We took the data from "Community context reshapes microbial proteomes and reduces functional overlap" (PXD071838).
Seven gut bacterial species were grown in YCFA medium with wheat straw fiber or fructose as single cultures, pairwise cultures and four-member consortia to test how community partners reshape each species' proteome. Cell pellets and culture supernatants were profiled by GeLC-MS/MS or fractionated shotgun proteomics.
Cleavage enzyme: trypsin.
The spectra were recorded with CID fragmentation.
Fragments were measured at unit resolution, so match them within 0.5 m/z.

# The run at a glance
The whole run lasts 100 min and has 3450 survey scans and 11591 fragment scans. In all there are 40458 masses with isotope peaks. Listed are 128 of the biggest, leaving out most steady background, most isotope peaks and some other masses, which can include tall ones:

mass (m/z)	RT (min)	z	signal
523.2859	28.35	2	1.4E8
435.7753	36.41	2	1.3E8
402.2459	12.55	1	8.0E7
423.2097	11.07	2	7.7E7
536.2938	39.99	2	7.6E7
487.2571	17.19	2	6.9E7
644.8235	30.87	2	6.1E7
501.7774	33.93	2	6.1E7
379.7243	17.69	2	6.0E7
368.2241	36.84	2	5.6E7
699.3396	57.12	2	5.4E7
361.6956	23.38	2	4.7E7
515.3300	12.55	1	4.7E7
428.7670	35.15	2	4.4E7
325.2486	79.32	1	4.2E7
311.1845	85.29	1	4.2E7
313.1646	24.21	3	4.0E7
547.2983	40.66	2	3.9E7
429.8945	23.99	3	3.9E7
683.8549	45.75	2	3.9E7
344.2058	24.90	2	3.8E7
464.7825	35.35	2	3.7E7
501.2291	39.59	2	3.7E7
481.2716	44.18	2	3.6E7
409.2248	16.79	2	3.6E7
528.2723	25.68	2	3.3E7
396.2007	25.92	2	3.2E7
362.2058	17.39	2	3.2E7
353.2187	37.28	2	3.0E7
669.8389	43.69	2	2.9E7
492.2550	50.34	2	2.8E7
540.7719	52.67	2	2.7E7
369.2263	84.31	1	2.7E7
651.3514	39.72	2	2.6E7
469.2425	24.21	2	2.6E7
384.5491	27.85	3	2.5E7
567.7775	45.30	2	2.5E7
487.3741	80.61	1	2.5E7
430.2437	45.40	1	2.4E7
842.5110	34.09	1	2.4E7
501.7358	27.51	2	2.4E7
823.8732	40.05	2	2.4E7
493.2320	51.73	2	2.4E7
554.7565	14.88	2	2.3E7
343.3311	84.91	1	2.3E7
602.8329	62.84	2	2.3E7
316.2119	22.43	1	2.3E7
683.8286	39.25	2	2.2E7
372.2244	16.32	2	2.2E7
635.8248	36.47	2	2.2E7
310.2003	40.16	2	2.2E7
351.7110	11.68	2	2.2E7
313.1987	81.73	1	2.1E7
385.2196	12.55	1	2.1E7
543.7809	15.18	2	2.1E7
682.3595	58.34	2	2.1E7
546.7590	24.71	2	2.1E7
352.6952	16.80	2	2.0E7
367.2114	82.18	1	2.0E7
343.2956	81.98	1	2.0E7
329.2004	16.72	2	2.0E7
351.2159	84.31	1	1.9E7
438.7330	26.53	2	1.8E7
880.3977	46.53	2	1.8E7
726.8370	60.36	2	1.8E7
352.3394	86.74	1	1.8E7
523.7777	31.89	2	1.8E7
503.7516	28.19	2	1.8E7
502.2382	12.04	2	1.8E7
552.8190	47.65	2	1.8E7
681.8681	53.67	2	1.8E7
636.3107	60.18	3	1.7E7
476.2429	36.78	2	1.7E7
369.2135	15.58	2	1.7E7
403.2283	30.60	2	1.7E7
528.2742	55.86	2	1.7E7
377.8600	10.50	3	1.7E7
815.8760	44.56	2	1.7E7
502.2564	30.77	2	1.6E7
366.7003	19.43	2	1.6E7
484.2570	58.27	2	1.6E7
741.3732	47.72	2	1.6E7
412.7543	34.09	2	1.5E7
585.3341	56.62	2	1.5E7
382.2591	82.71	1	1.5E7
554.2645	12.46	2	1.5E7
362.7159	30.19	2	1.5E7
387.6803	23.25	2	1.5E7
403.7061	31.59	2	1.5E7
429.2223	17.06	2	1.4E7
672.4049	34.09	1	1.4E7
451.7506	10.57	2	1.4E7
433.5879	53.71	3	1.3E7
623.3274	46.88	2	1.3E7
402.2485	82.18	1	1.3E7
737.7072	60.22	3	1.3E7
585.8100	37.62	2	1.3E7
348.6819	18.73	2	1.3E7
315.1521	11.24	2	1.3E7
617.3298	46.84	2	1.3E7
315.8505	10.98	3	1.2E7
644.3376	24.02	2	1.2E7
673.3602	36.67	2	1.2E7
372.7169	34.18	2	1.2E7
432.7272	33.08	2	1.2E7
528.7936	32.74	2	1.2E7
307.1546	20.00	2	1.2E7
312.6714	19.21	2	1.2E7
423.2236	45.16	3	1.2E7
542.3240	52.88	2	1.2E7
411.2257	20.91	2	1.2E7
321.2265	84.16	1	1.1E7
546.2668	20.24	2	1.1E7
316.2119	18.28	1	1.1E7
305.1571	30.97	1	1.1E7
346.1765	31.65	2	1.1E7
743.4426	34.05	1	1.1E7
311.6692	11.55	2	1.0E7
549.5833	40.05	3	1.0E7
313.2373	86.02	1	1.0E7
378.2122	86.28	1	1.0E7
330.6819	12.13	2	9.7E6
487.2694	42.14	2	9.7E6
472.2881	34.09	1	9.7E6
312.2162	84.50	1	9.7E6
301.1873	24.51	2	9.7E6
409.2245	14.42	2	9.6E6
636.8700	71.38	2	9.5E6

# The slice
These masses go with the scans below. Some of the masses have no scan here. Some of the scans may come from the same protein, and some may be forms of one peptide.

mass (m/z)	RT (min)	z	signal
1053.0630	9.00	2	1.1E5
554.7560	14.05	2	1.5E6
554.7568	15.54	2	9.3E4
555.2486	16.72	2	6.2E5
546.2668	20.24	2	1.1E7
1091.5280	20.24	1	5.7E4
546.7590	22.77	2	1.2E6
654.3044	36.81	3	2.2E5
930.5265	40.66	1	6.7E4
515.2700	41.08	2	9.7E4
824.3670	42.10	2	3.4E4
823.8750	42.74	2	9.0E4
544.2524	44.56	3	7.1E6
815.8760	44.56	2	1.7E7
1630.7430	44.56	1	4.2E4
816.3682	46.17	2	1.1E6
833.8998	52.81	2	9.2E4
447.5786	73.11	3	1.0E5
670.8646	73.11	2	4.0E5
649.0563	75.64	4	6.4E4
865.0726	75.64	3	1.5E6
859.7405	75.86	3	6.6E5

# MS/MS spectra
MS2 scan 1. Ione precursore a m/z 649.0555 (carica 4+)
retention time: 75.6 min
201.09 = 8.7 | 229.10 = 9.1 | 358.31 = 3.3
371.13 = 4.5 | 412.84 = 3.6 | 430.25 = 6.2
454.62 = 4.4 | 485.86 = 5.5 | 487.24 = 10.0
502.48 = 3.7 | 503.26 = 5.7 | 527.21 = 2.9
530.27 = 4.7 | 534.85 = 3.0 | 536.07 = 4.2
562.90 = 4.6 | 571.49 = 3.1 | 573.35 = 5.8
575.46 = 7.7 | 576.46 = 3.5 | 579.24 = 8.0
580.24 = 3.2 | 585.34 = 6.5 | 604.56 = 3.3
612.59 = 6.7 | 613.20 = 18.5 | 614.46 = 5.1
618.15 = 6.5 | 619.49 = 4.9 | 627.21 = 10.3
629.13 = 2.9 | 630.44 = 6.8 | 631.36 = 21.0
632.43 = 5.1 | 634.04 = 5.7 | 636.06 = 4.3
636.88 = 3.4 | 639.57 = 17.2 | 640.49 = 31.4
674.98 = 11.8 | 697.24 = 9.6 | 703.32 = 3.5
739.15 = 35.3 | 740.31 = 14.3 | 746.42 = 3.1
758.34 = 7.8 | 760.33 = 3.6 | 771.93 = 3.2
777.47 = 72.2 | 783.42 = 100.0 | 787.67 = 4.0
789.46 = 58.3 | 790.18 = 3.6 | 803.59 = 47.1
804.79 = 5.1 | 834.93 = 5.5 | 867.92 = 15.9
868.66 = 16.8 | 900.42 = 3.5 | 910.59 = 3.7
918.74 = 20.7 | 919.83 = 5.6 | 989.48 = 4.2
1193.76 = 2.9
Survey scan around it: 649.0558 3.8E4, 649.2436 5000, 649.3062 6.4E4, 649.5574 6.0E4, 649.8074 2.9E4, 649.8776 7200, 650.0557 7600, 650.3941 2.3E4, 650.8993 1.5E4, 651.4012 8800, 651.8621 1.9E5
Assigned peaks:
| m/z | ion |
|---|---|
| 639.57 | y10(2+) |
| 674.98 | y11(2+) +A |
| 739.15 | y12(2+) +Q |
| 803.59 | y13(2+) +E |
| 867.92 | y14(2+) +E |
| 579.24 | y14(3+) |
| 918.74 | y15(2+) +T |
| 789.46 | y20(3+) |
| 229.10 | b2 +DI |
| 358.31 | b3 +E |
| 487.24 | b4 +E |
| 758.34 | b7 +GTL |
| 900.42 | b16(2+) |
| 697.24 | y18-18(3+) |
| 627.21 | b6-18 |
| 201.09 | a2 |
Possible identities:
  DIEEGTLTEEQAQELIDHFTM[Oxidation]K: 0.98
From: Formate acetyltransferase (SAMN02745229_02783, A0A1M5ZWD1, Butyrivibrio fibrisolvens)

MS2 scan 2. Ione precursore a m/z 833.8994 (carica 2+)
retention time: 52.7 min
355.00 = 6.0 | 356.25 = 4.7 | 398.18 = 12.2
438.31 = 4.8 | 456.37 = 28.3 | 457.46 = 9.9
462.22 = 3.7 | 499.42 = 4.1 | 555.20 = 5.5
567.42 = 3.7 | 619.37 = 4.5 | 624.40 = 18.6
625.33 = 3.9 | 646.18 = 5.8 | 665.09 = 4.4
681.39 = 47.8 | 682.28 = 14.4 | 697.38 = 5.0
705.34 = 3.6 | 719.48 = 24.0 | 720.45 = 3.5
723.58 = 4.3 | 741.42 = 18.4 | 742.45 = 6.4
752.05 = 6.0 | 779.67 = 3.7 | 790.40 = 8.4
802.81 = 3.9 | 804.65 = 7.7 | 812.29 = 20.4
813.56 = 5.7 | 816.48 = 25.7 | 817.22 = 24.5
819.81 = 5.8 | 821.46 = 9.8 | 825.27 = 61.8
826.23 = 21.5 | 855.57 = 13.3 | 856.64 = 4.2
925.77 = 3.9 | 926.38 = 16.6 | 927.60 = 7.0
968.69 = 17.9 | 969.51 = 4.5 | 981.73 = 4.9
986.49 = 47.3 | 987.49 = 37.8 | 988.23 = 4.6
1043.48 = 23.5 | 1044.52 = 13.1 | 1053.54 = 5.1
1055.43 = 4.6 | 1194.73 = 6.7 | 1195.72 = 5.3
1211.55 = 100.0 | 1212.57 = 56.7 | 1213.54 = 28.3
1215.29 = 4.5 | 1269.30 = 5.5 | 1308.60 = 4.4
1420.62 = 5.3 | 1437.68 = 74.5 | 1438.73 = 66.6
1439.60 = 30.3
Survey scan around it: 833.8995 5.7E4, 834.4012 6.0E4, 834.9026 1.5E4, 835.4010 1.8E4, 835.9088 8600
Assigned peaks:
| m/z | ion |
|---|---|
| 456.37 | y4 |
| 624.40 | y6 +PA |
| 681.39 | y7 +G |
| 812.29 | y8 +M |
| 926.38 | y9 +N |
| 1055.43 | y10 +E |
| 398.18 | b3 +FLH |
| 741.42 | b6 +TLE |
| 855.57 | b7 +N |
| 986.49 | b8 +M |
| 1043.48 | b9 +G |
| 1211.55 | b11 +PA |
| 1308.60 | b12 +P |
| 1437.68 | b13 +E |
| 719.48 | b13(2+) |
| 1420.62 | b13-17 |
| 825.27 | p-18(2+) |
| 457.46 | y4 iso1 |
| 625.33 | y6 iso1 |
| 682.28 | y7 iso1 |
| 742.45 | b6 iso1 |
| 856.64 | b7 iso1 |
| 987.49 | b8 iso1 |
| 1044.52 | b9 iso1 |
| 1212.57 | b11 iso1 |
| 1438.73 | b13 iso1 |
Possible identities:
  FLHTLENMGPAPEPN: 0.99
From: Formate acetyltransferase (SAMN02745229_02783, A0A1M5ZWD1, Butyrivibrio fibrisolvens)

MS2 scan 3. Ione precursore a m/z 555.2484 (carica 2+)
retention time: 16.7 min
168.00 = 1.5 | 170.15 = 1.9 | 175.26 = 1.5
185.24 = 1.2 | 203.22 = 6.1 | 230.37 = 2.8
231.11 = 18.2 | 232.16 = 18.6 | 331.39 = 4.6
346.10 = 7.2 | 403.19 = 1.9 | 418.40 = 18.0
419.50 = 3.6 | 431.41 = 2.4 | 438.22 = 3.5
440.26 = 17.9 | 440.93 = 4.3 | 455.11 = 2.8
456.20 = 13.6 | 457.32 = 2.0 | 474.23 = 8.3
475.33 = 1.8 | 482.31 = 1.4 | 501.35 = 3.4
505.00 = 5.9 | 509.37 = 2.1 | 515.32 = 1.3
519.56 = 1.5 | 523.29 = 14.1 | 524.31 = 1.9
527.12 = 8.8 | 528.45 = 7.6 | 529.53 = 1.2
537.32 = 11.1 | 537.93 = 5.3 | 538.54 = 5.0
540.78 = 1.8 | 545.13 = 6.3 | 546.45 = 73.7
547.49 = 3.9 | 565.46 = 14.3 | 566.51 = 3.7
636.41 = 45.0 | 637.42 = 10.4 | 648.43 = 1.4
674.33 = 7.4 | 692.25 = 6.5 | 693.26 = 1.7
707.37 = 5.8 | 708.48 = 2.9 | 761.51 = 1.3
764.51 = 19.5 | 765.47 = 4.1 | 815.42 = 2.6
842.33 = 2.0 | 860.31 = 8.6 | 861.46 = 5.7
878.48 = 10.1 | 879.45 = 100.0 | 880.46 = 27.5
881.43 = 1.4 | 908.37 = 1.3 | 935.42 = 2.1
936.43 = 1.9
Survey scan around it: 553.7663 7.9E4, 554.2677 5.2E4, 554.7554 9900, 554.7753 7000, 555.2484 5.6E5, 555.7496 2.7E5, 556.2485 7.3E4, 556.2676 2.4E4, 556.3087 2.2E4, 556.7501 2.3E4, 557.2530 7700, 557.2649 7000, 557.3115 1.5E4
Assigned peaks:
| m/z | ion |
|---|---|
| 232.16 | y2 +GR |
| 331.39 | y3 +V |
| 418.40 | y4 +S |
| 565.46 | y5 +M[Oxidation] |
| 636.41 | y6 +A |
| 707.37 | y7 +A |
| 764.51 | y8 +G |
| 879.45 | y9 +N[Deamidated] |
| 440.26 | y9(2+) |
| 505.00 | y10(2+) +Q[Deamidated] |
| 231.11 | b2 +TQ[Deamidated] |
| 346.10 | b3 +N[Deamidated] |
| 474.23 | b5 +GA |
| 545.13 | b6 +A |
| 692.25 | b7 +M[Oxidation] |
| 878.48 | b9 +SV |
| 935.42 | b10 +G |
| 456.20 | b5-18 |
| 527.12 | b6-18 |
| 674.33 | b7-18 |
| 860.31 | b9-18 |
| 203.22 | a2 |
| 546.45 | p-18(2+) |
| 419.50 | y4 iso1 |
| 475.33 | b5 iso1 |
| 566.51 | y5 iso1 |
| 637.42 | y6 iso1 |
| 693.26 | b7 iso1 |
| 708.48 | y7 iso1 |
| 765.47 | y8 iso1 |
| 880.46 | y9 iso1 |
Possible identities:
  TQ[Deamidated]N[Deamidated]GAAM[Oxidation]SVGR: 0.98
From: Formate acetyltransferase (SAMN02745229_02783, A0A1M5ZWD1, Butyrivibrio fibrisolvens)

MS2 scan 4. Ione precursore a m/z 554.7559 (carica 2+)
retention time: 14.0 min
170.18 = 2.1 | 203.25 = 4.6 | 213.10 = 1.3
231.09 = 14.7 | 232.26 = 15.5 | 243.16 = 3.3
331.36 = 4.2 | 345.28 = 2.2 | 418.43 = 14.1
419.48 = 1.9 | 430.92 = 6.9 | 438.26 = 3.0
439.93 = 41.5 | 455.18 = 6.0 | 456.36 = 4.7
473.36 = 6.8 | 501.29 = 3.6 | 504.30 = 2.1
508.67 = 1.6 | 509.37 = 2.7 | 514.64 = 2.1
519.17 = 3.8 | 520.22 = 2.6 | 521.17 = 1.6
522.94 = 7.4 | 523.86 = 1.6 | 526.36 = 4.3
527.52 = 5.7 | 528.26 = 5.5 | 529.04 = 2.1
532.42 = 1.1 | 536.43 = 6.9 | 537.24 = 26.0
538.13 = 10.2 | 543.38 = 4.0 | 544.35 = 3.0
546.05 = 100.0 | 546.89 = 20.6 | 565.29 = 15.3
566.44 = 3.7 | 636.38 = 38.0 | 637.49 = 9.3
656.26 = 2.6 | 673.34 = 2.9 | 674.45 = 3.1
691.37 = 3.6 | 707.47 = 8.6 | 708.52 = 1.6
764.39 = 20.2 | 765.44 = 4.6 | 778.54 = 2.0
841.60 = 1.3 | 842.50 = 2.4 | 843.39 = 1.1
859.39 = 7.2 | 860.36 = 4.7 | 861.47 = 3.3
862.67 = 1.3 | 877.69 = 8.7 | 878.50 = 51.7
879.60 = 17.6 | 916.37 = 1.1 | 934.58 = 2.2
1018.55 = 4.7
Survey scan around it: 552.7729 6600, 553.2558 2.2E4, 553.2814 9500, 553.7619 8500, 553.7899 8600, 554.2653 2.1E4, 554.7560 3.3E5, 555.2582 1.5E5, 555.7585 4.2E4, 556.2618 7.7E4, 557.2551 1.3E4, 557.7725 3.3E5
Relative to scan 3, this peptide measures about 0.98 Da lighter. The peaks in common include that scan's y2, y3, y4, y5, y6, y7, y8 and y9(2+).
Assigned peaks:
| m/z | ion |
|---|---|
| 232.26 | y2 +GR |
| 331.36 | y3 +V |
| 418.43 | y4 +S |
| 565.29 | y5 +M[Oxidation] |
| 636.38 | y6 +A |
| 707.47 | y7 +A |
| 764.39 | y8 +G |
| 878.50 | y9 +N |
| 439.93 | y9(2+) |
| 504.30 | y10(2+) +Q[Deamidated] |
| 231.09 | b2 +TQ[Deamidated] |
| 345.28 | b3 +N |
| 473.36 | b5 +GA |
| 691.37 | b7 +AM[Oxidation] |
| 877.69 | b9 +SV |
| 934.58 | b10 +G |
| 455.18 | b5-18 |
| 526.36 | b6-18 |
| 673.34 | b7-18 |
| 674.45 | b7-17 |
| 859.39 | b9-18 |
| 203.25 | a2 |
| 546.05 | p-18(2+) |
| 419.48 | y4 iso1 |
| 566.44 | y5 iso1 |
| 637.49 | y6 iso1 |
| 708.52 | y7 iso1 |
| 765.44 | y8 iso1 |
| 879.60 | y9 iso1 |
Possible identities:
  TQ[Deamidated]NGAAM[Oxidation]SVGR: 0.95
From: Formate acetyltransferase (SAMN02745229_02783, A0A1M5ZWD1, Butyrivibrio fibrisolvens)

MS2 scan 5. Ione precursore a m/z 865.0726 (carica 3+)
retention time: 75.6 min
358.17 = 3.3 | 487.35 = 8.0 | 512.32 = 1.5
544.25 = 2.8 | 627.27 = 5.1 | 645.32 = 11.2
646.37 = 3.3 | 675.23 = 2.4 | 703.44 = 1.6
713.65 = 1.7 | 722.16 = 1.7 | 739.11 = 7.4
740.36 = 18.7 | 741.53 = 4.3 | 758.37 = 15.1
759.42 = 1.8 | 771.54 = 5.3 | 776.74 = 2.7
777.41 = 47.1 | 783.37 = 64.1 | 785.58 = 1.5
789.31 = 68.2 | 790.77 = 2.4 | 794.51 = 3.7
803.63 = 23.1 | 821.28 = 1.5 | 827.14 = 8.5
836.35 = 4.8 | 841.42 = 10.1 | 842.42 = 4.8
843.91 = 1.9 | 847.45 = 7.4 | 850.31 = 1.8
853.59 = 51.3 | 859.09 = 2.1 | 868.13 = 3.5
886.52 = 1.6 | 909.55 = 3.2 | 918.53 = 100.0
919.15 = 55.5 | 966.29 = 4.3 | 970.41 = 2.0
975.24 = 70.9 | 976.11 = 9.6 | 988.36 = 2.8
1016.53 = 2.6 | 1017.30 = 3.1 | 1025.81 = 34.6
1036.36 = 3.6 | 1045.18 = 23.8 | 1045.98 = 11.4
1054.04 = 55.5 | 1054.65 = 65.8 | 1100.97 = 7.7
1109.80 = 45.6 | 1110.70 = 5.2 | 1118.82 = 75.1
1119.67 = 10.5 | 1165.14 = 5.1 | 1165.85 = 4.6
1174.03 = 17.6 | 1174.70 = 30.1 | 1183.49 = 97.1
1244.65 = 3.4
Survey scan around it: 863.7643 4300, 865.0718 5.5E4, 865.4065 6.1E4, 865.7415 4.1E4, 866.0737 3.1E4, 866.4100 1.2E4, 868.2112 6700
The same neutral mass as scan 1, in a different charge state and at about the same time. The peaks in common include scan 1's b3, b4, b7, y12(2+), y13(2+), y14(2+), y15(2+) and y20(3+).
Assigned peaks:
| m/z | ion |
|---|---|
| 739.11 | y12(2+) |
| 803.63 | y13(2+) +E |
| 868.13 | y14(2+) +E |
| 918.53 | y15(2+) +T |
| 975.24 | y16(2+) +L |
| 1025.81 | y17(2+) +T |
| 1054.04 | y18(2+) +G |
| 1118.82 | y19(2+) +E |
| 1183.49 | y20(2+) +E |
| 789.31 | y20(3+) |
| 827.14 | y21(3+) +I |
| 358.17 | b3 +DIE |
| 487.35 | b4 +E |
| 544.25 | b5 +G |
| 645.32 | b6 +T |
| 758.37 | b7 +L |
| 988.36 | b9 +TE |
| 1016.53 | y17-18(2+) |
| 1045.18 | y18-18(2+) |
| 1174.03 | y20-18(2+) |
| 627.27 | b6-18 |
| 841.42 | b8-18 |
| 970.41 | b9-18 |
| 740.36 | b7-18 or y19-18(3+) |
| 646.37 | b6 iso1 |
| 759.42 | b7 iso1 |
| 842.42 | b8-18 iso1 |
Possible identities:
  DIEEGTLTEEQAQELIDHFTM[Oxidation]K: 0.98
From: Formate acetyltransferase (SAMN02745229_02783, A0A1M5ZWD1, Butyrivibrio fibrisolvens)

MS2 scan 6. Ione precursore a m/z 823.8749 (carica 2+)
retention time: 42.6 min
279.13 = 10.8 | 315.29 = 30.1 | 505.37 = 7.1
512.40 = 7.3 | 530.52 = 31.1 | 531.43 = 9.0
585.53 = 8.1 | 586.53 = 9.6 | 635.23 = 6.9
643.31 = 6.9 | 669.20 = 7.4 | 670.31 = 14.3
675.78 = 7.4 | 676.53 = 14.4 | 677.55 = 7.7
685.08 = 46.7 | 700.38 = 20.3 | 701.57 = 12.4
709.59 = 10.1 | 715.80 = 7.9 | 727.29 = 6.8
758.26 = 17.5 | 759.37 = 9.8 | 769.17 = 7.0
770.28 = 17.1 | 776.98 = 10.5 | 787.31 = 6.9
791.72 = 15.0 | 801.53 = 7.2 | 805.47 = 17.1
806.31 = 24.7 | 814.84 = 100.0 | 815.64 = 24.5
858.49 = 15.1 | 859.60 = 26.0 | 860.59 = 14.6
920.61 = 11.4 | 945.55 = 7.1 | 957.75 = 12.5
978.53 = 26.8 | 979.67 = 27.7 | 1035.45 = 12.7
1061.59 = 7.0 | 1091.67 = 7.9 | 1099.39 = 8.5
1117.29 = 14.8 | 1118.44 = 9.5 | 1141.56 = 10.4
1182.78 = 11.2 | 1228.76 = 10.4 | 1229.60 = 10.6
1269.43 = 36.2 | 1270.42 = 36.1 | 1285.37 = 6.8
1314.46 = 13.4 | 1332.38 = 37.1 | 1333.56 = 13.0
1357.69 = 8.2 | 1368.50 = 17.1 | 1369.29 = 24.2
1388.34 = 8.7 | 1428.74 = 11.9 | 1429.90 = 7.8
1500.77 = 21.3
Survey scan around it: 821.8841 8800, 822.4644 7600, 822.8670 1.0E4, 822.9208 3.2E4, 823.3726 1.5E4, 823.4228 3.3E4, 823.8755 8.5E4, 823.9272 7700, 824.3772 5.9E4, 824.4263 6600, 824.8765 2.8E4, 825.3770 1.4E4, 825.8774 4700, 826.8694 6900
Assigned peaks:
| m/z | ion |
|---|---|
| 315.29 | y3 +PAK |
| 530.52 | y5 +SQ |
| 643.31 | y6 +I |
| 758.26 | y7 +D |
| 978.53 | y9 +GY |
| 1141.56 | y10 +Y |
| 1228.76 | y11 +S |
| 1357.69 | y12 +E |
| 1428.74 | y13 +A |
| 669.20 | b6 |
| 1117.29 | b10 |
| 1332.38 | b12 +SQ |
| 1500.77 | b14 +PA |
| 512.40 | y5-18 |
| 1099.39 | b10-18 |
| 1314.46 | b12-18 |
| 814.84 | p-18(2+) |
| 531.43 | y5 iso1 |
| 759.37 | y7 iso1 |
| 1118.44 | b10 iso1 |
| 1333.56 | b12 iso1 |
| 1429.90 | y13 iso1 |
Possible identities:
  AM[Oxidation]AESYGYDISQPAK: 0.99
From: Formate acetyltransferase (SAMN02745229_02783, A0A1M5ZWD1, Butyrivibrio fibrisolvens)

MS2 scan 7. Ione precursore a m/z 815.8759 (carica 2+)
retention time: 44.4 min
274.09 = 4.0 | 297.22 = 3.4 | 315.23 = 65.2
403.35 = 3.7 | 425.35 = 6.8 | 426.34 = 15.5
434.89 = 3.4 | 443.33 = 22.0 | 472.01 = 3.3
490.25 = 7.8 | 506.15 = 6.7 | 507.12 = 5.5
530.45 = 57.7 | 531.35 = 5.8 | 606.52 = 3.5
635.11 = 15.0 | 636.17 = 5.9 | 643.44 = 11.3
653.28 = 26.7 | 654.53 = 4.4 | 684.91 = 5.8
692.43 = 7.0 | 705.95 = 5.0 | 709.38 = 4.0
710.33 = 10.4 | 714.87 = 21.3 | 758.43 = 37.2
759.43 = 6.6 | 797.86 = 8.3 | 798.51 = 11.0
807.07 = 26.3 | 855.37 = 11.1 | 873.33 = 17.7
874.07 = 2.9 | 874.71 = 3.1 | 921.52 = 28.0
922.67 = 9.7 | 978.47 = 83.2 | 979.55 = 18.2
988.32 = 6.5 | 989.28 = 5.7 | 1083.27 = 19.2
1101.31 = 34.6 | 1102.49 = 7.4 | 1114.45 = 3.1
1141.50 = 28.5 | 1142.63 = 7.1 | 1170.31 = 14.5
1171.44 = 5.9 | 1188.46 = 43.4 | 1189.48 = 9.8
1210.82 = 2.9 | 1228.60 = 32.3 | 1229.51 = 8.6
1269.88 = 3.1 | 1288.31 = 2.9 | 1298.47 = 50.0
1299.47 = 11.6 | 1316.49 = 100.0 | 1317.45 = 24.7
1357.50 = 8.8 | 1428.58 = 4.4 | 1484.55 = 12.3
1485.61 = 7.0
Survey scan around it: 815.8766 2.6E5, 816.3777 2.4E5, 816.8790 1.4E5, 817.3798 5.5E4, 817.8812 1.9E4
Compared with scan 6, this peptide measures about 16.00 Da lighter. Shared peaks include that scan's y5, y6, y7, y9, y10, y11, y12 and y13. Shifted by that mass: scan 6's b6 to 653.28, b10 to 1101.31, b12 to 1316.49, b14 to 1484.55.
Assigned peaks:
| m/z | ion |
|---|---|
| 315.23 | y3 +PAK |
| 443.33 | y4 +Q |
| 530.45 | y5 +S |
| 643.44 | y6 +I |
| 758.43 | y7 +D |
| 921.52 | y8 +Y |
| 978.47 | y9 +G |
| 1141.50 | y10 +Y |
| 1228.60 | y11 +S |
| 1357.50 | y12 +E |
| 1428.58 | y13 +A |
| 714.87 | y13(2+) |
| 274.09 | b3 +AMA |
| 403.35 | b4 +E |
| 490.25 | b5 +S |
| 653.28 | b6 +Y |
| 710.33 | b7 +G |
| 873.33 | b8 +Y |
| 988.32 | b9 +D |
| 1101.31 | b10 +I |
| 1188.46 | b11 +S |
| 1316.49 | b12 +Q |
| 1484.55 | b14 +PA |
| 297.22 | y3-18 |
| 425.35 | y4-18 |
| 426.34 | y4-17 |
| 705.95 | y13-18(2+) |
| 692.43 | b7-18 |
| 855.37 | b8-18 |
| 1298.47 | b12-18 |
| 807.07 | p-18(2+) |
| 531.35 | y5 iso1 |
| 759.43 | y7 iso1 |
| 922.67 | y8 iso1 |
| 979.55 | y9 iso1 |
| 1102.49 | b10 iso1 |
| 1142.63 | y10 iso1 |
| 1189.48 | b11 iso1 |
| 1229.51 | y11 iso1 |
| 1299.47 | b12-18 iso1 |
| 1317.45 | b12 iso1 |
| 1485.61 | b14 iso1 |
Possible identities:
  AMAESYGYDISQPAK: 0.99
From: Formate acetyltransferase (SAMN02745229_02783, A0A1M5ZWD1, Butyrivibrio fibrisolvens)

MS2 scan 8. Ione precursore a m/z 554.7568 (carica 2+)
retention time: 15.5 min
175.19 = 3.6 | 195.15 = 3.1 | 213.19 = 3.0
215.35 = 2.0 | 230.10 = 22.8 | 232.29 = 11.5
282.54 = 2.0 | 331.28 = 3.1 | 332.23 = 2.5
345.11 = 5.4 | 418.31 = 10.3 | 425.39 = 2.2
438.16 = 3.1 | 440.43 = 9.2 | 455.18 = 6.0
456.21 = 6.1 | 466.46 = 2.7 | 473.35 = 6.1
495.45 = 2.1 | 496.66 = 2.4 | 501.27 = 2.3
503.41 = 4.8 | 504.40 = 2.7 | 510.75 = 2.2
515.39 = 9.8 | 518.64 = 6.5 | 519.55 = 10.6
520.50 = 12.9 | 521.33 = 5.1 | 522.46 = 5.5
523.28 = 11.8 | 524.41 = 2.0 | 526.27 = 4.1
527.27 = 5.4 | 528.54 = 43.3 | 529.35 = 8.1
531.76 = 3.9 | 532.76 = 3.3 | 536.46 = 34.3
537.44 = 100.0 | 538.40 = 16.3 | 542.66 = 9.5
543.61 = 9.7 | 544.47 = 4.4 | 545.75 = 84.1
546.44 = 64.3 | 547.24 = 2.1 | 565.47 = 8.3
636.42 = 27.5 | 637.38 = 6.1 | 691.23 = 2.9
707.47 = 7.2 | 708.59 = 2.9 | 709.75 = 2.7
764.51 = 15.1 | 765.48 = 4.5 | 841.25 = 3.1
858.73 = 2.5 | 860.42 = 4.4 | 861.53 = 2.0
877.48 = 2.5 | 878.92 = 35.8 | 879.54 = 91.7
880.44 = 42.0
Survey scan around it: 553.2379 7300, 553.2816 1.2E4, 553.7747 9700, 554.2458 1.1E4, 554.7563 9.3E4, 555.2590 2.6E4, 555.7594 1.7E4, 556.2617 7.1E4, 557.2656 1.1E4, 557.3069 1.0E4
The same precursor as scan 4, but 2 min later. A modification may sit on another residue here, which would move the fragments between the two sites. The peaks in common include scan 4's b9, y2, y3, y4, y5, y6, y7 and y8.
Assigned peaks:
| m/z | ion |
|---|---|
| 175.19 | y1 +R |
| 232.29 | y2 +G |
| 331.28 | y3 +V |
| 418.31 | y4 +S |
| 565.47 | y5 +M[Oxidation] |
| 636.42 | y6 +A |
| 707.47 | y7 +A |
| 764.51 | y8 +G |
| 879.54 | y9 +N[Deamidated] |
| 440.43 | y9(2+) |
| 230.10 | b2 +TQ |
| 473.35 | b5 +N[Deamidated]GA |
| 877.48 | b9 |
| 213.19 | b2-17 |
| 456.21 | b5-17 |
| 526.27 | b6-18 |
| 527.27 | b6-17 |
| 860.42 | b9-17 |
| 545.75 | p-18(2+) |
| 637.38 | y6 iso1 |
| 708.59 | y7 iso1 |
| 765.48 | y8 iso1 |
| 880.44 | y9 iso1 |
Possible identities:
  TQN[Deamidated]GAAM[Oxidation]SVGR: 0.99
From: Formate acetyltransferase (SAMN02745229_02783, A0A1M5ZWD1, Butyrivibrio fibrisolvens)

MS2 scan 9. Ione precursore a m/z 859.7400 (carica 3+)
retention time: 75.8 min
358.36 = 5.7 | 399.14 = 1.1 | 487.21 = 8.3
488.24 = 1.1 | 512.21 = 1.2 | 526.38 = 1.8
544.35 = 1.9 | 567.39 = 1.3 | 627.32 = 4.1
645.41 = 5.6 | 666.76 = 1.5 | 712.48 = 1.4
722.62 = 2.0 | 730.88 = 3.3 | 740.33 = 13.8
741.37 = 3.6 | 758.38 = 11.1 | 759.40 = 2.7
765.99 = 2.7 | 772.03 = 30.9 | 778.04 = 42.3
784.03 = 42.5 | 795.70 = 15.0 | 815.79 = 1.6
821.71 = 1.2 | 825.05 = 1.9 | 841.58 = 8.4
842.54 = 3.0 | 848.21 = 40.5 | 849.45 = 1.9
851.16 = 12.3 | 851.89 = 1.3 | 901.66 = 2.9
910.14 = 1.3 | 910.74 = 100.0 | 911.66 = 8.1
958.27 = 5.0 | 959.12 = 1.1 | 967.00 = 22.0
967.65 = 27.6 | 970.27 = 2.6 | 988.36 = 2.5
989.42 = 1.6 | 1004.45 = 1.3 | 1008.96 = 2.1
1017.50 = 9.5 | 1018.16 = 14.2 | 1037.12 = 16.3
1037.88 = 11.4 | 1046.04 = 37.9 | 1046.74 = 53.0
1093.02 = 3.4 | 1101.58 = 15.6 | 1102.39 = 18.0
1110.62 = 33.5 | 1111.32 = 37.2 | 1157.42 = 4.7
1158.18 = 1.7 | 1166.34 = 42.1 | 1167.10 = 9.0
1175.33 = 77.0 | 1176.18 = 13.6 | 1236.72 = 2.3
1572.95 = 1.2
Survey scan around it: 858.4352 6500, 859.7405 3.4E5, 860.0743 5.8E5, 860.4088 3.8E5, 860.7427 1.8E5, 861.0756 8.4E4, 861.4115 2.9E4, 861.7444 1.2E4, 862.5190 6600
Against scan 1, the neutral mass is about 15.99 Da lighter. Recurring here: scan 1's b3, b4 and b7. Moved by the same mass, divided by the ion's charge: scan 1's y12(2+) to 730.88, y13(2+) to 795.70, y15(2+) to 910.74, y20(3+) to 784.03.
Assigned peaks:
| m/z | ion |
|---|---|
| 730.88 | y12(2+) |
| 795.70 | y13(2+) +E |
| 910.74 | y15(2+) +TE |
| 967.00 | y16(2+) +L |
| 1046.04 | y18(2+) +GT |
| 1110.62 | y19(2+) +E |
| 1175.33 | y20(2+) +E |
| 784.03 | y20(3+) |
| 358.36 | b3 +DIE |
| 487.21 | b4 +E |
| 758.38 | b7 +GTL |
| 988.36 | b9 +TE |
| 851.16 | y14-18(2+) |
| 901.66 | y15-18(2+) |
| 1037.12 | y18-18(2+) |
| 1101.58 | y19-18(2+) |
| 627.32 | b6-18 |
| 740.33 | b7-18 |
| 841.58 | b8-18 |
| 1017.50 | y17(2+) or b18-18(2+) |
| 488.24 | b4 iso1 |
| 741.37 | b7-18 iso1 |
| 759.40 | b7 iso1 |
| 842.54 | b8-18 iso1 |
| 989.42 | b9 iso1 |
Possible identities:
  DIEEGTLTEEQAQELIDHFTMK: 0.99
From: Formate acetyltransferase (SAMN02745229_02783, A0A1M5ZWD1, Butyrivibrio fibrisolvens)

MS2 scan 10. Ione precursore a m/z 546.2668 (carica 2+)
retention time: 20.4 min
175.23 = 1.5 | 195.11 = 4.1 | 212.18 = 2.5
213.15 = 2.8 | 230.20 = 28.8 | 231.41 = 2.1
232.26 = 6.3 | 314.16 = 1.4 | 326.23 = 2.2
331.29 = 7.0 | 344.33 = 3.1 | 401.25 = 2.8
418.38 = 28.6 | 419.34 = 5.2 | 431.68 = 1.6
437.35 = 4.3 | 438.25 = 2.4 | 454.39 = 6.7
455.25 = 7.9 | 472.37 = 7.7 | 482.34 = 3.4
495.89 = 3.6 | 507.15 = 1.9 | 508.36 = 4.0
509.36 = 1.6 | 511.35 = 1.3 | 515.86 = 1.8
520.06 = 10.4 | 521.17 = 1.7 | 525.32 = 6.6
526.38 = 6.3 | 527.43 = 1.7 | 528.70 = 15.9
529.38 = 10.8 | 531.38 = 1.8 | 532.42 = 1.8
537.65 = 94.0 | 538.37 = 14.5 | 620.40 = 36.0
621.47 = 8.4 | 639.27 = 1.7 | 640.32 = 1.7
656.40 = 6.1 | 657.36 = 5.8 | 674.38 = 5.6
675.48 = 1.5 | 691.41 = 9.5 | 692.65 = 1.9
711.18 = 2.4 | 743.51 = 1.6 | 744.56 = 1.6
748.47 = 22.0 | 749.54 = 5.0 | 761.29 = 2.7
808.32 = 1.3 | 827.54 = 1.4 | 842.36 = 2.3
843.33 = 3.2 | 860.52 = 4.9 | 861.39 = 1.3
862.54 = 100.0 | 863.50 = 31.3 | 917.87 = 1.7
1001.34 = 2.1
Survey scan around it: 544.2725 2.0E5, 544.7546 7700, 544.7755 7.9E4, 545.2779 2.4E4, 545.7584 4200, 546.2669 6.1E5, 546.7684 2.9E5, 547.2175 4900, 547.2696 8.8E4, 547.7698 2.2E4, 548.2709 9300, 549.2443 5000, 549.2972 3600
Compared with scan 4, the neutral mass is about 16.98 Da lighter. The peaks in common include scan 4's y2, y3 and y4. Moved by the same mass, divided by the ion's charge: that scan's b9 to 860.52, y10(2+) to 495.89.
Assigned peaks:
| m/z | ion |
|---|---|
| 175.23 | y1 +R |
| 232.26 | y2 +G |
| 331.29 | y3 +V |
| 418.38 | y4 +S |
| 620.40 | y6 +AM |
| 691.41 | y7 +A |
| 748.47 | y8 +G |
| 862.54 | y9 +N |
| 495.89 | y10(2+) +Q |
| 230.20 | b2 +TQ |
| 344.33 | b3 +N |
| 472.37 | b5 +GA |
| 761.29 | b8 +AMS |
| 860.52 | b9 +V |
| 212.18 | b2-18 |
| 213.15 | b2-17 |
| 326.23 | b3-18 |
| 454.39 | b5-18 |
| 455.25 | b5-17 |
| 525.32 | b6-18 |
| 656.40 | b7-18 |
| 537.65 | p-18(2+) |
| 419.34 | y4 iso1 |
| 621.47 | y6 iso1 |
| 749.54 | y8 iso1 |
| 861.39 | b9 iso1 |
| 863.50 | y9 iso1 |
Possible identities:
  TQNGAAMSVGR: 0.99
From: Formate acetyltransferase (SAMN02745229_02783, A0A1M5ZWD1, Butyrivibrio fibrisolvens)

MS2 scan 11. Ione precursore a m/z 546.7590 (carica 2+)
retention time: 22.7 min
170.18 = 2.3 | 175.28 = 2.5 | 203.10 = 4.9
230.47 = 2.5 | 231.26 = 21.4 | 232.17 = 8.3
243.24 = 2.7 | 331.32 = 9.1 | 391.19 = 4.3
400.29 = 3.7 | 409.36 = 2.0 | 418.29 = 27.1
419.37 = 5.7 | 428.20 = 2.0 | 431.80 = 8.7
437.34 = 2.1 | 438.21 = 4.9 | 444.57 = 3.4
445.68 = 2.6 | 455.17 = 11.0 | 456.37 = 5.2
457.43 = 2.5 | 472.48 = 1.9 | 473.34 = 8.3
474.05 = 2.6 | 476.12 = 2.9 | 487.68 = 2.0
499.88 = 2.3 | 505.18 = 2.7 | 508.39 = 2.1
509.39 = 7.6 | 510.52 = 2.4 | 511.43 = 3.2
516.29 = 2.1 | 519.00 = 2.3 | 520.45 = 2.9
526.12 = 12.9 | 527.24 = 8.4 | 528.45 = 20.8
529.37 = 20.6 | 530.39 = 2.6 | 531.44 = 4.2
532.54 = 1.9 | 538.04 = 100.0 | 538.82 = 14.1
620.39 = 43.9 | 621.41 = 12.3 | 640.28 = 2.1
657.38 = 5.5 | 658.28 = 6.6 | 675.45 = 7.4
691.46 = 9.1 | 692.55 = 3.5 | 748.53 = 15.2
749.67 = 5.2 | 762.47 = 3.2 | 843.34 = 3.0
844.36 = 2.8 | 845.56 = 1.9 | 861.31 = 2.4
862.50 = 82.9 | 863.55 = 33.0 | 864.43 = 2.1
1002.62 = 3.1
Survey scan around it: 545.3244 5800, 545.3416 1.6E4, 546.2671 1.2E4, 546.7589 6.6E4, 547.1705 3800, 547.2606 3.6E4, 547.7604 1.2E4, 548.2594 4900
Relative to scan 10, the neutral mass is about 0.98 Da heavier. The peaks in common include that scan's y1, y3, y4, y6, y7, y8 and y9.
Assigned peaks:
| m/z | ion |
|---|---|
| 175.28 | y1 +R |
| 331.32 | y3 +VG |
| 418.29 | y4 +S |
| 620.39 | y6 +AM |
| 691.46 | y7 +A |
| 748.53 | y8 +G |
| 862.50 | y9 +N |
| 431.80 | y9(2+) |
| 231.26 | b2 +TQ[Deamidated] |
| 473.34 | b5 +NGA |
| 675.45 | b7 +AM |
| 762.47 | b8 +S |
| 400.29 | y4-18 |
| 531.44 | y5-18 |
| 455.17 | b5-18 |
| 657.38 | b7-18 |
| 658.28 | b7-17 |
| 516.29 | a6 |
| 538.04 | p-18(2+) |
| 419.37 | y4 iso1 |
| 532.54 | y5-18 iso1 |
| 621.41 | y6 iso1 |
| 692.55 | y7 iso1 |
| 749.67 | y8 iso1 |
| 863.55 | y9 iso1 |
Possible identities:
  TQ[Deamidated]NGAAMSVGR: 0.95
From: Formate acetyltransferase (SAMN02745229_02783, A0A1M5ZWD1, Butyrivibrio fibrisolvens)

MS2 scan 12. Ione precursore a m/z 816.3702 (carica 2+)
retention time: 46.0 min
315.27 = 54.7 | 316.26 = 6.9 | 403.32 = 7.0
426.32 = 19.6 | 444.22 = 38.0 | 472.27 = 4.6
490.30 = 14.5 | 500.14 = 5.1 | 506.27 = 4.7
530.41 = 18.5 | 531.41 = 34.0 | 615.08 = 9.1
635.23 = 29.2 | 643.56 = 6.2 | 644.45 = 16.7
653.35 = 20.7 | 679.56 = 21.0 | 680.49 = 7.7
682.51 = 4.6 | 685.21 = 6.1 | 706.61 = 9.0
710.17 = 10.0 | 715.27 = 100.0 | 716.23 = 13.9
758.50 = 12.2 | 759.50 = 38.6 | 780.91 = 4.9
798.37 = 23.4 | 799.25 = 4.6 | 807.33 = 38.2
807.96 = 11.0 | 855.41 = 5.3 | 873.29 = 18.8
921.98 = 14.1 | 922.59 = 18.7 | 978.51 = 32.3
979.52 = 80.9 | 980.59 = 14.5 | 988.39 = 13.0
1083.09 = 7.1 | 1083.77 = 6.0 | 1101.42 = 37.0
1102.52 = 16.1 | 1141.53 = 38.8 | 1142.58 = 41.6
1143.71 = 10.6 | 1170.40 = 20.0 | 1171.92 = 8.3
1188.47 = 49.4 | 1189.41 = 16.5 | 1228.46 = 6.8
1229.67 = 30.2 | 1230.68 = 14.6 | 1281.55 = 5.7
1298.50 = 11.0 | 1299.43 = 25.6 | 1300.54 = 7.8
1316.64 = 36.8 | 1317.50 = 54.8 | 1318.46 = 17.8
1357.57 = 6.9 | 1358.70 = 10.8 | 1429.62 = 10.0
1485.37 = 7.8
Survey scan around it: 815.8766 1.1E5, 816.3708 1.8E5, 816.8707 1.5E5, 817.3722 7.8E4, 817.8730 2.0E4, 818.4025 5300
Relative to scan 7, this peptide measures about 0.99 Da heavier. The peaks in common include scan 7's b6, b7, b8, b9, b10, b11, y3 and y13(2+).
Assigned peaks:
| m/z | ion |
|---|---|
| 315.27 | y3 +PAK |
| 444.22 | y4 +Q[Deamidated] |
| 531.41 | y5 +S |
| 644.45 | y6 +I |
| 759.50 | y7 +D |
| 922.59 | y8 +Y |
| 979.52 | y9 +G |
| 1142.58 | y10 +Y |
| 1229.67 | y11 +S |
| 1358.70 | y12 +E |
| 1429.62 | y13 +A |
| 715.27 | y13(2+) |
| 780.91 | y14(2+) +M |
| 403.32 | b4 |
| 490.30 | b5 +S |
| 653.35 | b6 +Y |
| 710.17 | b7 +G |
| 873.29 | b8 +Y |
| 988.39 | b9 +D |
| 1101.42 | b10 +I |
| 1188.47 | b11 +S |
| 1317.50 | b12 +Q[Deamidated] |
| 426.32 | y4-18 |
| 706.61 | y13-18(2+) |
| 472.27 | b5-18 |
| 635.23 | b6-18 |
| 855.41 | b8-18 |
| 1170.40 | b11-18 |
| 1299.43 | b12-18 |
| 807.33 | p-18(2+) |
| 980.59 | y9 iso1 |
| 1102.52 | b10 iso1 |
| 1143.71 | y10 iso1 |
| 1189.41 | b11 iso1 |
| 1230.68 | y11 iso1 |
| 1318.46 | b12 iso1 |
Possible identities:
  AMAESYGYDISQ[Deamidated]PAK: 0.98
From: Formate acetyltransferase (SAMN02745229_02783, A0A1M5ZWD1, Butyrivibrio fibrisolvens)

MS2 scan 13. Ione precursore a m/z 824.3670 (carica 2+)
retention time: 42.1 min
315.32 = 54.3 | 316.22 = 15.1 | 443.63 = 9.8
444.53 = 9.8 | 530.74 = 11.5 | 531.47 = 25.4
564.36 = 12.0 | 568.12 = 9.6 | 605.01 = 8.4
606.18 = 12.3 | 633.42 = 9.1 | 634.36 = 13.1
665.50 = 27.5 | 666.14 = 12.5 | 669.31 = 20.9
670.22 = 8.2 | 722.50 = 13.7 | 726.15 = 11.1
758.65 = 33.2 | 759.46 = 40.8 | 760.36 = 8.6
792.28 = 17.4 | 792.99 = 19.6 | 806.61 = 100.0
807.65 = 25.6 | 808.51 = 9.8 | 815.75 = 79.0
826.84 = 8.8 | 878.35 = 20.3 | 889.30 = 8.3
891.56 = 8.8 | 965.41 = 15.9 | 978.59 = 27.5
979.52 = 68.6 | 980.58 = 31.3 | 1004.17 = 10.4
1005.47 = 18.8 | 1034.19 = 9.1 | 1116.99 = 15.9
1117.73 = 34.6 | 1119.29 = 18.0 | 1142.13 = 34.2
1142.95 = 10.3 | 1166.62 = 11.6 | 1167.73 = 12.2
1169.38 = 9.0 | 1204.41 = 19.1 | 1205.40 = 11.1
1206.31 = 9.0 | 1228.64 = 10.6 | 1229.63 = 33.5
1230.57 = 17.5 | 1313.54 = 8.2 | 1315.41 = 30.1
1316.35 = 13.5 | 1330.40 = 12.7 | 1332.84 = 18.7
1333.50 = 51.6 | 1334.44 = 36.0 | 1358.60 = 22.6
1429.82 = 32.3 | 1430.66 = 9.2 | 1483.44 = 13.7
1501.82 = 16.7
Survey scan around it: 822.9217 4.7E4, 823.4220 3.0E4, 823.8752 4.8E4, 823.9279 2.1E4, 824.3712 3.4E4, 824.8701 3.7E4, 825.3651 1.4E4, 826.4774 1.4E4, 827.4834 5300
Compared with scan 6, this peptide measures about 0.98 Da heavier. The peaks in common include scan 6's b6, b10 and y3.
Assigned peaks:
| m/z | ion |
|---|---|
| 315.32 | y3 +PAK |
| 444.53 | y4 +Q[Deamidated] |
| 531.47 | y5 +S |
| 759.46 | y7 +DI |
| 979.52 | y9 +GY |
| 1229.63 | y11 +SY |
| 1358.60 | y12 +E |
| 1429.82 | y13 +A |
| 669.31 | b6 |
| 726.15 | b7 +G |
| 889.30 | b8 +Y |
| 1117.73 | b10 +DI |
| 1204.41 | b11 +S |
| 1333.50 | b12 +Q[Deamidated] |
| 1501.82 | b14 +PA |
| 815.75 | p-18(2+) |
| 670.22 | b6 iso1 |
| 760.36 | y7 iso1 |
| 980.58 | y9 iso1 |
| 1205.40 | b11 iso1 |
| 1230.57 | y11 iso1 |
| 1334.44 | b12 iso1 |
Possible identities:
  AM[Oxidation]AESYGYDISQ[Deamidated]PAK: 0.95
From: Formate acetyltransferase (SAMN02745229_02783, A0A1M5ZWD1, Butyrivibrio fibrisolvens)

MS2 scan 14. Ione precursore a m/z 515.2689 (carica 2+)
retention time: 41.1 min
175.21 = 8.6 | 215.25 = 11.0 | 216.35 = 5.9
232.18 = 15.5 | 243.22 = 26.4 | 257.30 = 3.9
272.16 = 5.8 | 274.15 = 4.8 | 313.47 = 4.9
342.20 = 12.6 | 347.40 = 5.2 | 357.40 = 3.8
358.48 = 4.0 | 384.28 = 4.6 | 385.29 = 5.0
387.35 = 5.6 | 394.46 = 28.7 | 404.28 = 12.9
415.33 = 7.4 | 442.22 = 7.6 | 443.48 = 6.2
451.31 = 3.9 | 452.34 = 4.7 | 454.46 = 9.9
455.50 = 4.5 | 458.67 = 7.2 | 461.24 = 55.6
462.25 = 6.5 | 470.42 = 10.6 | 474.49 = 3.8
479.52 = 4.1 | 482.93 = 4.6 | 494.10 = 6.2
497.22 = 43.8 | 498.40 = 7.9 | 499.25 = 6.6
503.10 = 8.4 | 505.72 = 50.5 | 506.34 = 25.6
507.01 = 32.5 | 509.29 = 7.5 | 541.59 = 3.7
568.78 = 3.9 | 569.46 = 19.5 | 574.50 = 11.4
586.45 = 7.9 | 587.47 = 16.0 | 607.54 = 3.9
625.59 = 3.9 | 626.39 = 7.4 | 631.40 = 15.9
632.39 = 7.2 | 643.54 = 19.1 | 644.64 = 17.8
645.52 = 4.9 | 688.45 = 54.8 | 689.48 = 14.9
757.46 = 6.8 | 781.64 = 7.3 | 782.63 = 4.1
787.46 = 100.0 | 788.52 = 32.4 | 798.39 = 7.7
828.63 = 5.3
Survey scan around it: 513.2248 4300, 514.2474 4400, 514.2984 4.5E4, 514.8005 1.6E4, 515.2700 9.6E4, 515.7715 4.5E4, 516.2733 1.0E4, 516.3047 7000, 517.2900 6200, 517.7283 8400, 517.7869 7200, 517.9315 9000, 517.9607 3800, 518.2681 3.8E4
Assigned peaks:
| m/z | ion |
|---|---|
| 175.21 | y1 +R |
| 232.18 | y2 +G |
| 404.28 | y4 +GD |
| 461.24 | y5 +G |
| 574.50 | y6 +L |
| 631.40 | y7 +G |
| 688.45 | y8 +G |
| 787.46 | y9 +V |
| 394.46 | y9(2+) |
| 243.22 | b2 +LE |
| 342.20 | b3 +V |
| 569.46 | b6 +GGL |
| 626.39 | b7 +G |
| 798.39 | b9 +GD |
| 215.25 | a2 |
| 506.34 | p-18(2+) |
| 462.25 | y5 iso1 |
| 632.39 | y7 iso1 |
| 689.48 | y8 iso1 |
| 788.52 | y9 iso1 |
Possible identities:
  LEVGGLGGDGR: 0.99
From: Formate acetyltransferase (SAMN02745229_02783, A0A1M5ZWD1, Butyrivibrio fibrisolvens)

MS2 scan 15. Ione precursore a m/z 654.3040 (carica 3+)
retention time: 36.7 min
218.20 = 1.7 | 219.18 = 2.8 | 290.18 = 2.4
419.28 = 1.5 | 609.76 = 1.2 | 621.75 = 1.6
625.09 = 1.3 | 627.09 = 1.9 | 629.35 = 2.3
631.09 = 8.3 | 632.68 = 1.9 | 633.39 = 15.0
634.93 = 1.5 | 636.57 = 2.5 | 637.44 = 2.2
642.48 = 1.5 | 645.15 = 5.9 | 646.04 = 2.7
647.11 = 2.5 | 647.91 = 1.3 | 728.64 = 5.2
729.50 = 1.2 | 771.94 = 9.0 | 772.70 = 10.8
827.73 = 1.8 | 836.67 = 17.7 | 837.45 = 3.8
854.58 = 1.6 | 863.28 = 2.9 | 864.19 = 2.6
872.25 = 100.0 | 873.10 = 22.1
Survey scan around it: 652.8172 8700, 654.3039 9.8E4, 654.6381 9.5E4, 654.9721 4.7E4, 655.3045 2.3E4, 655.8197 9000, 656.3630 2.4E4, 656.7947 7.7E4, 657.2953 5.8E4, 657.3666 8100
Assigned peaks:
| m/z | ion |
|---|---|
| 629.35 | y6 |
| 728.64 | y13(2+) |
| 771.94 | y14(2+) +S |
| 836.67 | y15(2+) +E |
| 872.25 | y16(2+) +A |
| 631.09 | y17(3+) +M[Oxidation] |
| 219.18 | b2 +AM[Oxidation] |
| 290.18 | b3 +A |
Possible identities:
  AM[Oxidation]AESYGYDISQPAKN[Deamidated]AK: 0.80
  AM[Oxidation]AESYGYDISQ[Deamidated]PAKNAK: 0.05
These differ only in where the modification sits.
From: Formate acetyltransferase (SAMN02745229_02783, A0A1M5ZWD1, Butyrivibrio fibrisolvens)

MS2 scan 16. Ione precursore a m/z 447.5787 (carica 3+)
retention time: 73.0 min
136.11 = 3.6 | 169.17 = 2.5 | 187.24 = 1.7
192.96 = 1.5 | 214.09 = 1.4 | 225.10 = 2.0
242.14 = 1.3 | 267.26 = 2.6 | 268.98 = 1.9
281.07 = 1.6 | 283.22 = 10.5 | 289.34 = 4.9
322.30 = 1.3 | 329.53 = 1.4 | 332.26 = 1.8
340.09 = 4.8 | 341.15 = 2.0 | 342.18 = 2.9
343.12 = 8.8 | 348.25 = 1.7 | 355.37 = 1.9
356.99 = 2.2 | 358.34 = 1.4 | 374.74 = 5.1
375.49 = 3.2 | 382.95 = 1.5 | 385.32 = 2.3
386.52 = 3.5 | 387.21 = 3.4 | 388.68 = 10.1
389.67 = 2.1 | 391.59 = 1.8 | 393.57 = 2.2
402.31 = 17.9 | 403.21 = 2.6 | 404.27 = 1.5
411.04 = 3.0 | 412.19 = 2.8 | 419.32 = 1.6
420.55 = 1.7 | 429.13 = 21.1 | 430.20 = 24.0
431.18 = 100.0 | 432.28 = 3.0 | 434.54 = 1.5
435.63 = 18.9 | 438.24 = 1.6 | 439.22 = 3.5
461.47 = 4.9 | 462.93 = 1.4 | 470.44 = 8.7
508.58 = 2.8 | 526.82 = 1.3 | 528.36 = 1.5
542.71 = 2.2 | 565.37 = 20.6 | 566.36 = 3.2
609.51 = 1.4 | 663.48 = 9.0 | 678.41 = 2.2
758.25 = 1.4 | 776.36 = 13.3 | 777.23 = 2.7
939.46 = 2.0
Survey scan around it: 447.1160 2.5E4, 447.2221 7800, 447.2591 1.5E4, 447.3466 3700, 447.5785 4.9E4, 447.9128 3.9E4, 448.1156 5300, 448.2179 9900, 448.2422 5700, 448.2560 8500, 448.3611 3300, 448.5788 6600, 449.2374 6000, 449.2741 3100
Assigned peaks:
| m/z | ion |
|---|---|
| 289.34 | y2 +NR |
| 402.31 | y3 +I |
| 565.37 | y4 +Y |
| 283.22 | y4(2+) |
| 678.41 | y5 +I |
| 340.09 | y5(2+) |
| 663.48 | b6 |
| 776.36 | b7 +I |
| 470.44 | b8(2+) +Y |
| 385.32 | y3-17 |
| 169.17 | b2-18 |
| 461.47 | b8-18(2+) |
| 388.68 | b7(2+) or y6-18(2+) |
| 136.11 | immonium Y |
| 403.21 | y3 iso1 |
| 566.36 | y4 iso1 |
| 777.23 | b7 iso1 |
Possible identities:
  VSTFLDIYINR: 0.99
From: Formate acetyltransferase (SAMN02745229_02783, A0A1M5ZWD1, Butyrivibrio fibrisolvens)

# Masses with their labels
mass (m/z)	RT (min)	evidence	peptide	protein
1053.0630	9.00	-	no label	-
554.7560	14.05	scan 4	TQ[Deamidated]NGAAM[Oxidation]SVGR	Formate acetyltransferase (A0A1M5ZWD1)
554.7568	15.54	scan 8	TQN[Deamidated]GAAM[Oxidation]SVGR	Formate acetyltransferase (A0A1M5ZWD1)
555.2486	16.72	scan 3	TQ[Deamidated]N[Deamidated]GAAM[Oxidation]SVGR	Formate acetyltransferase (A0A1M5ZWD1)
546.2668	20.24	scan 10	TQNGAAMSVGR	Formate acetyltransferase (A0A1M5ZWD1)
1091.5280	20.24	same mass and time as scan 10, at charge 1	TQNGAAMSVGR	Formate acetyltransferase (A0A1M5ZWD1)
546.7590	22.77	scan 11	TQ[Deamidated]NGAAMSVGR	Formate acetyltransferase (A0A1M5ZWD1)
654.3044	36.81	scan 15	AM[Oxidation]AESYGYDISQPAKN[Deamidated]AK (site uncertain)	Formate acetyltransferase (A0A1M5ZWD1)
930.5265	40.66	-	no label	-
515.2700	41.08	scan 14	LEVGGLGGDGR	Formate acetyltransferase (A0A1M5ZWD1)
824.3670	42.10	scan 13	AM[Oxidation]AESYGYDISQ[Deamidated]PAK	Formate acetyltransferase (A0A1M5ZWD1)
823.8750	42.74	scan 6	AM[Oxidation]AESYGYDISQPAK	Formate acetyltransferase (A0A1M5ZWD1)
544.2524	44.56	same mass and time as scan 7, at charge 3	AMAESYGYDISQPAK	Formate acetyltransferase (A0A1M5ZWD1)
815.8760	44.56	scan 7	AMAESYGYDISQPAK	Formate acetyltransferase (A0A1M5ZWD1)
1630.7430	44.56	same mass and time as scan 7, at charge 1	AMAESYGYDISQPAK	Formate acetyltransferase (A0A1M5ZWD1)
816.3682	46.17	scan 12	AMAESYGYDISQ[Deamidated]PAK	Formate acetyltransferase (A0A1M5ZWD1)
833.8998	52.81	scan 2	FLHTLENMGPAPEPN	Formate acetyltransferase (A0A1M5ZWD1)
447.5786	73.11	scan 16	VSTFLDIYINR	Formate acetyltransferase (A0A1M5ZWD1)
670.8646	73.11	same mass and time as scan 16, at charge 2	VSTFLDIYINR	Formate acetyltransferase (A0A1M5ZWD1)
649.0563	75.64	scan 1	DIEEGTLTEEQAQELIDHFTM[Oxidation]K	Formate acetyltransferase (A0A1M5ZWD1)
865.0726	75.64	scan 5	DIEEGTLTEEQAQELIDHFTM[Oxidation]K	Formate acetyltransferase (A0A1M5ZWD1)
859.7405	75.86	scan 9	DIEEGTLTEEQAQELIDHFTMK	Formate acetyltransferase (A0A1M5ZWD1)

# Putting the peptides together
- Scans 1, 2, 3, 4, 5, 6, 7, 8, 9, 10, 11, 12, 13, 14, 15 and 16: 7 peptides of Formate acetyltransferase (SAMN02745229_02783, A0A1M5ZWD1, Butyrivibrio fibrisolvens). These scans cover residues 238-255, 271-314, 339-349 and 359-373 of its 764 residues.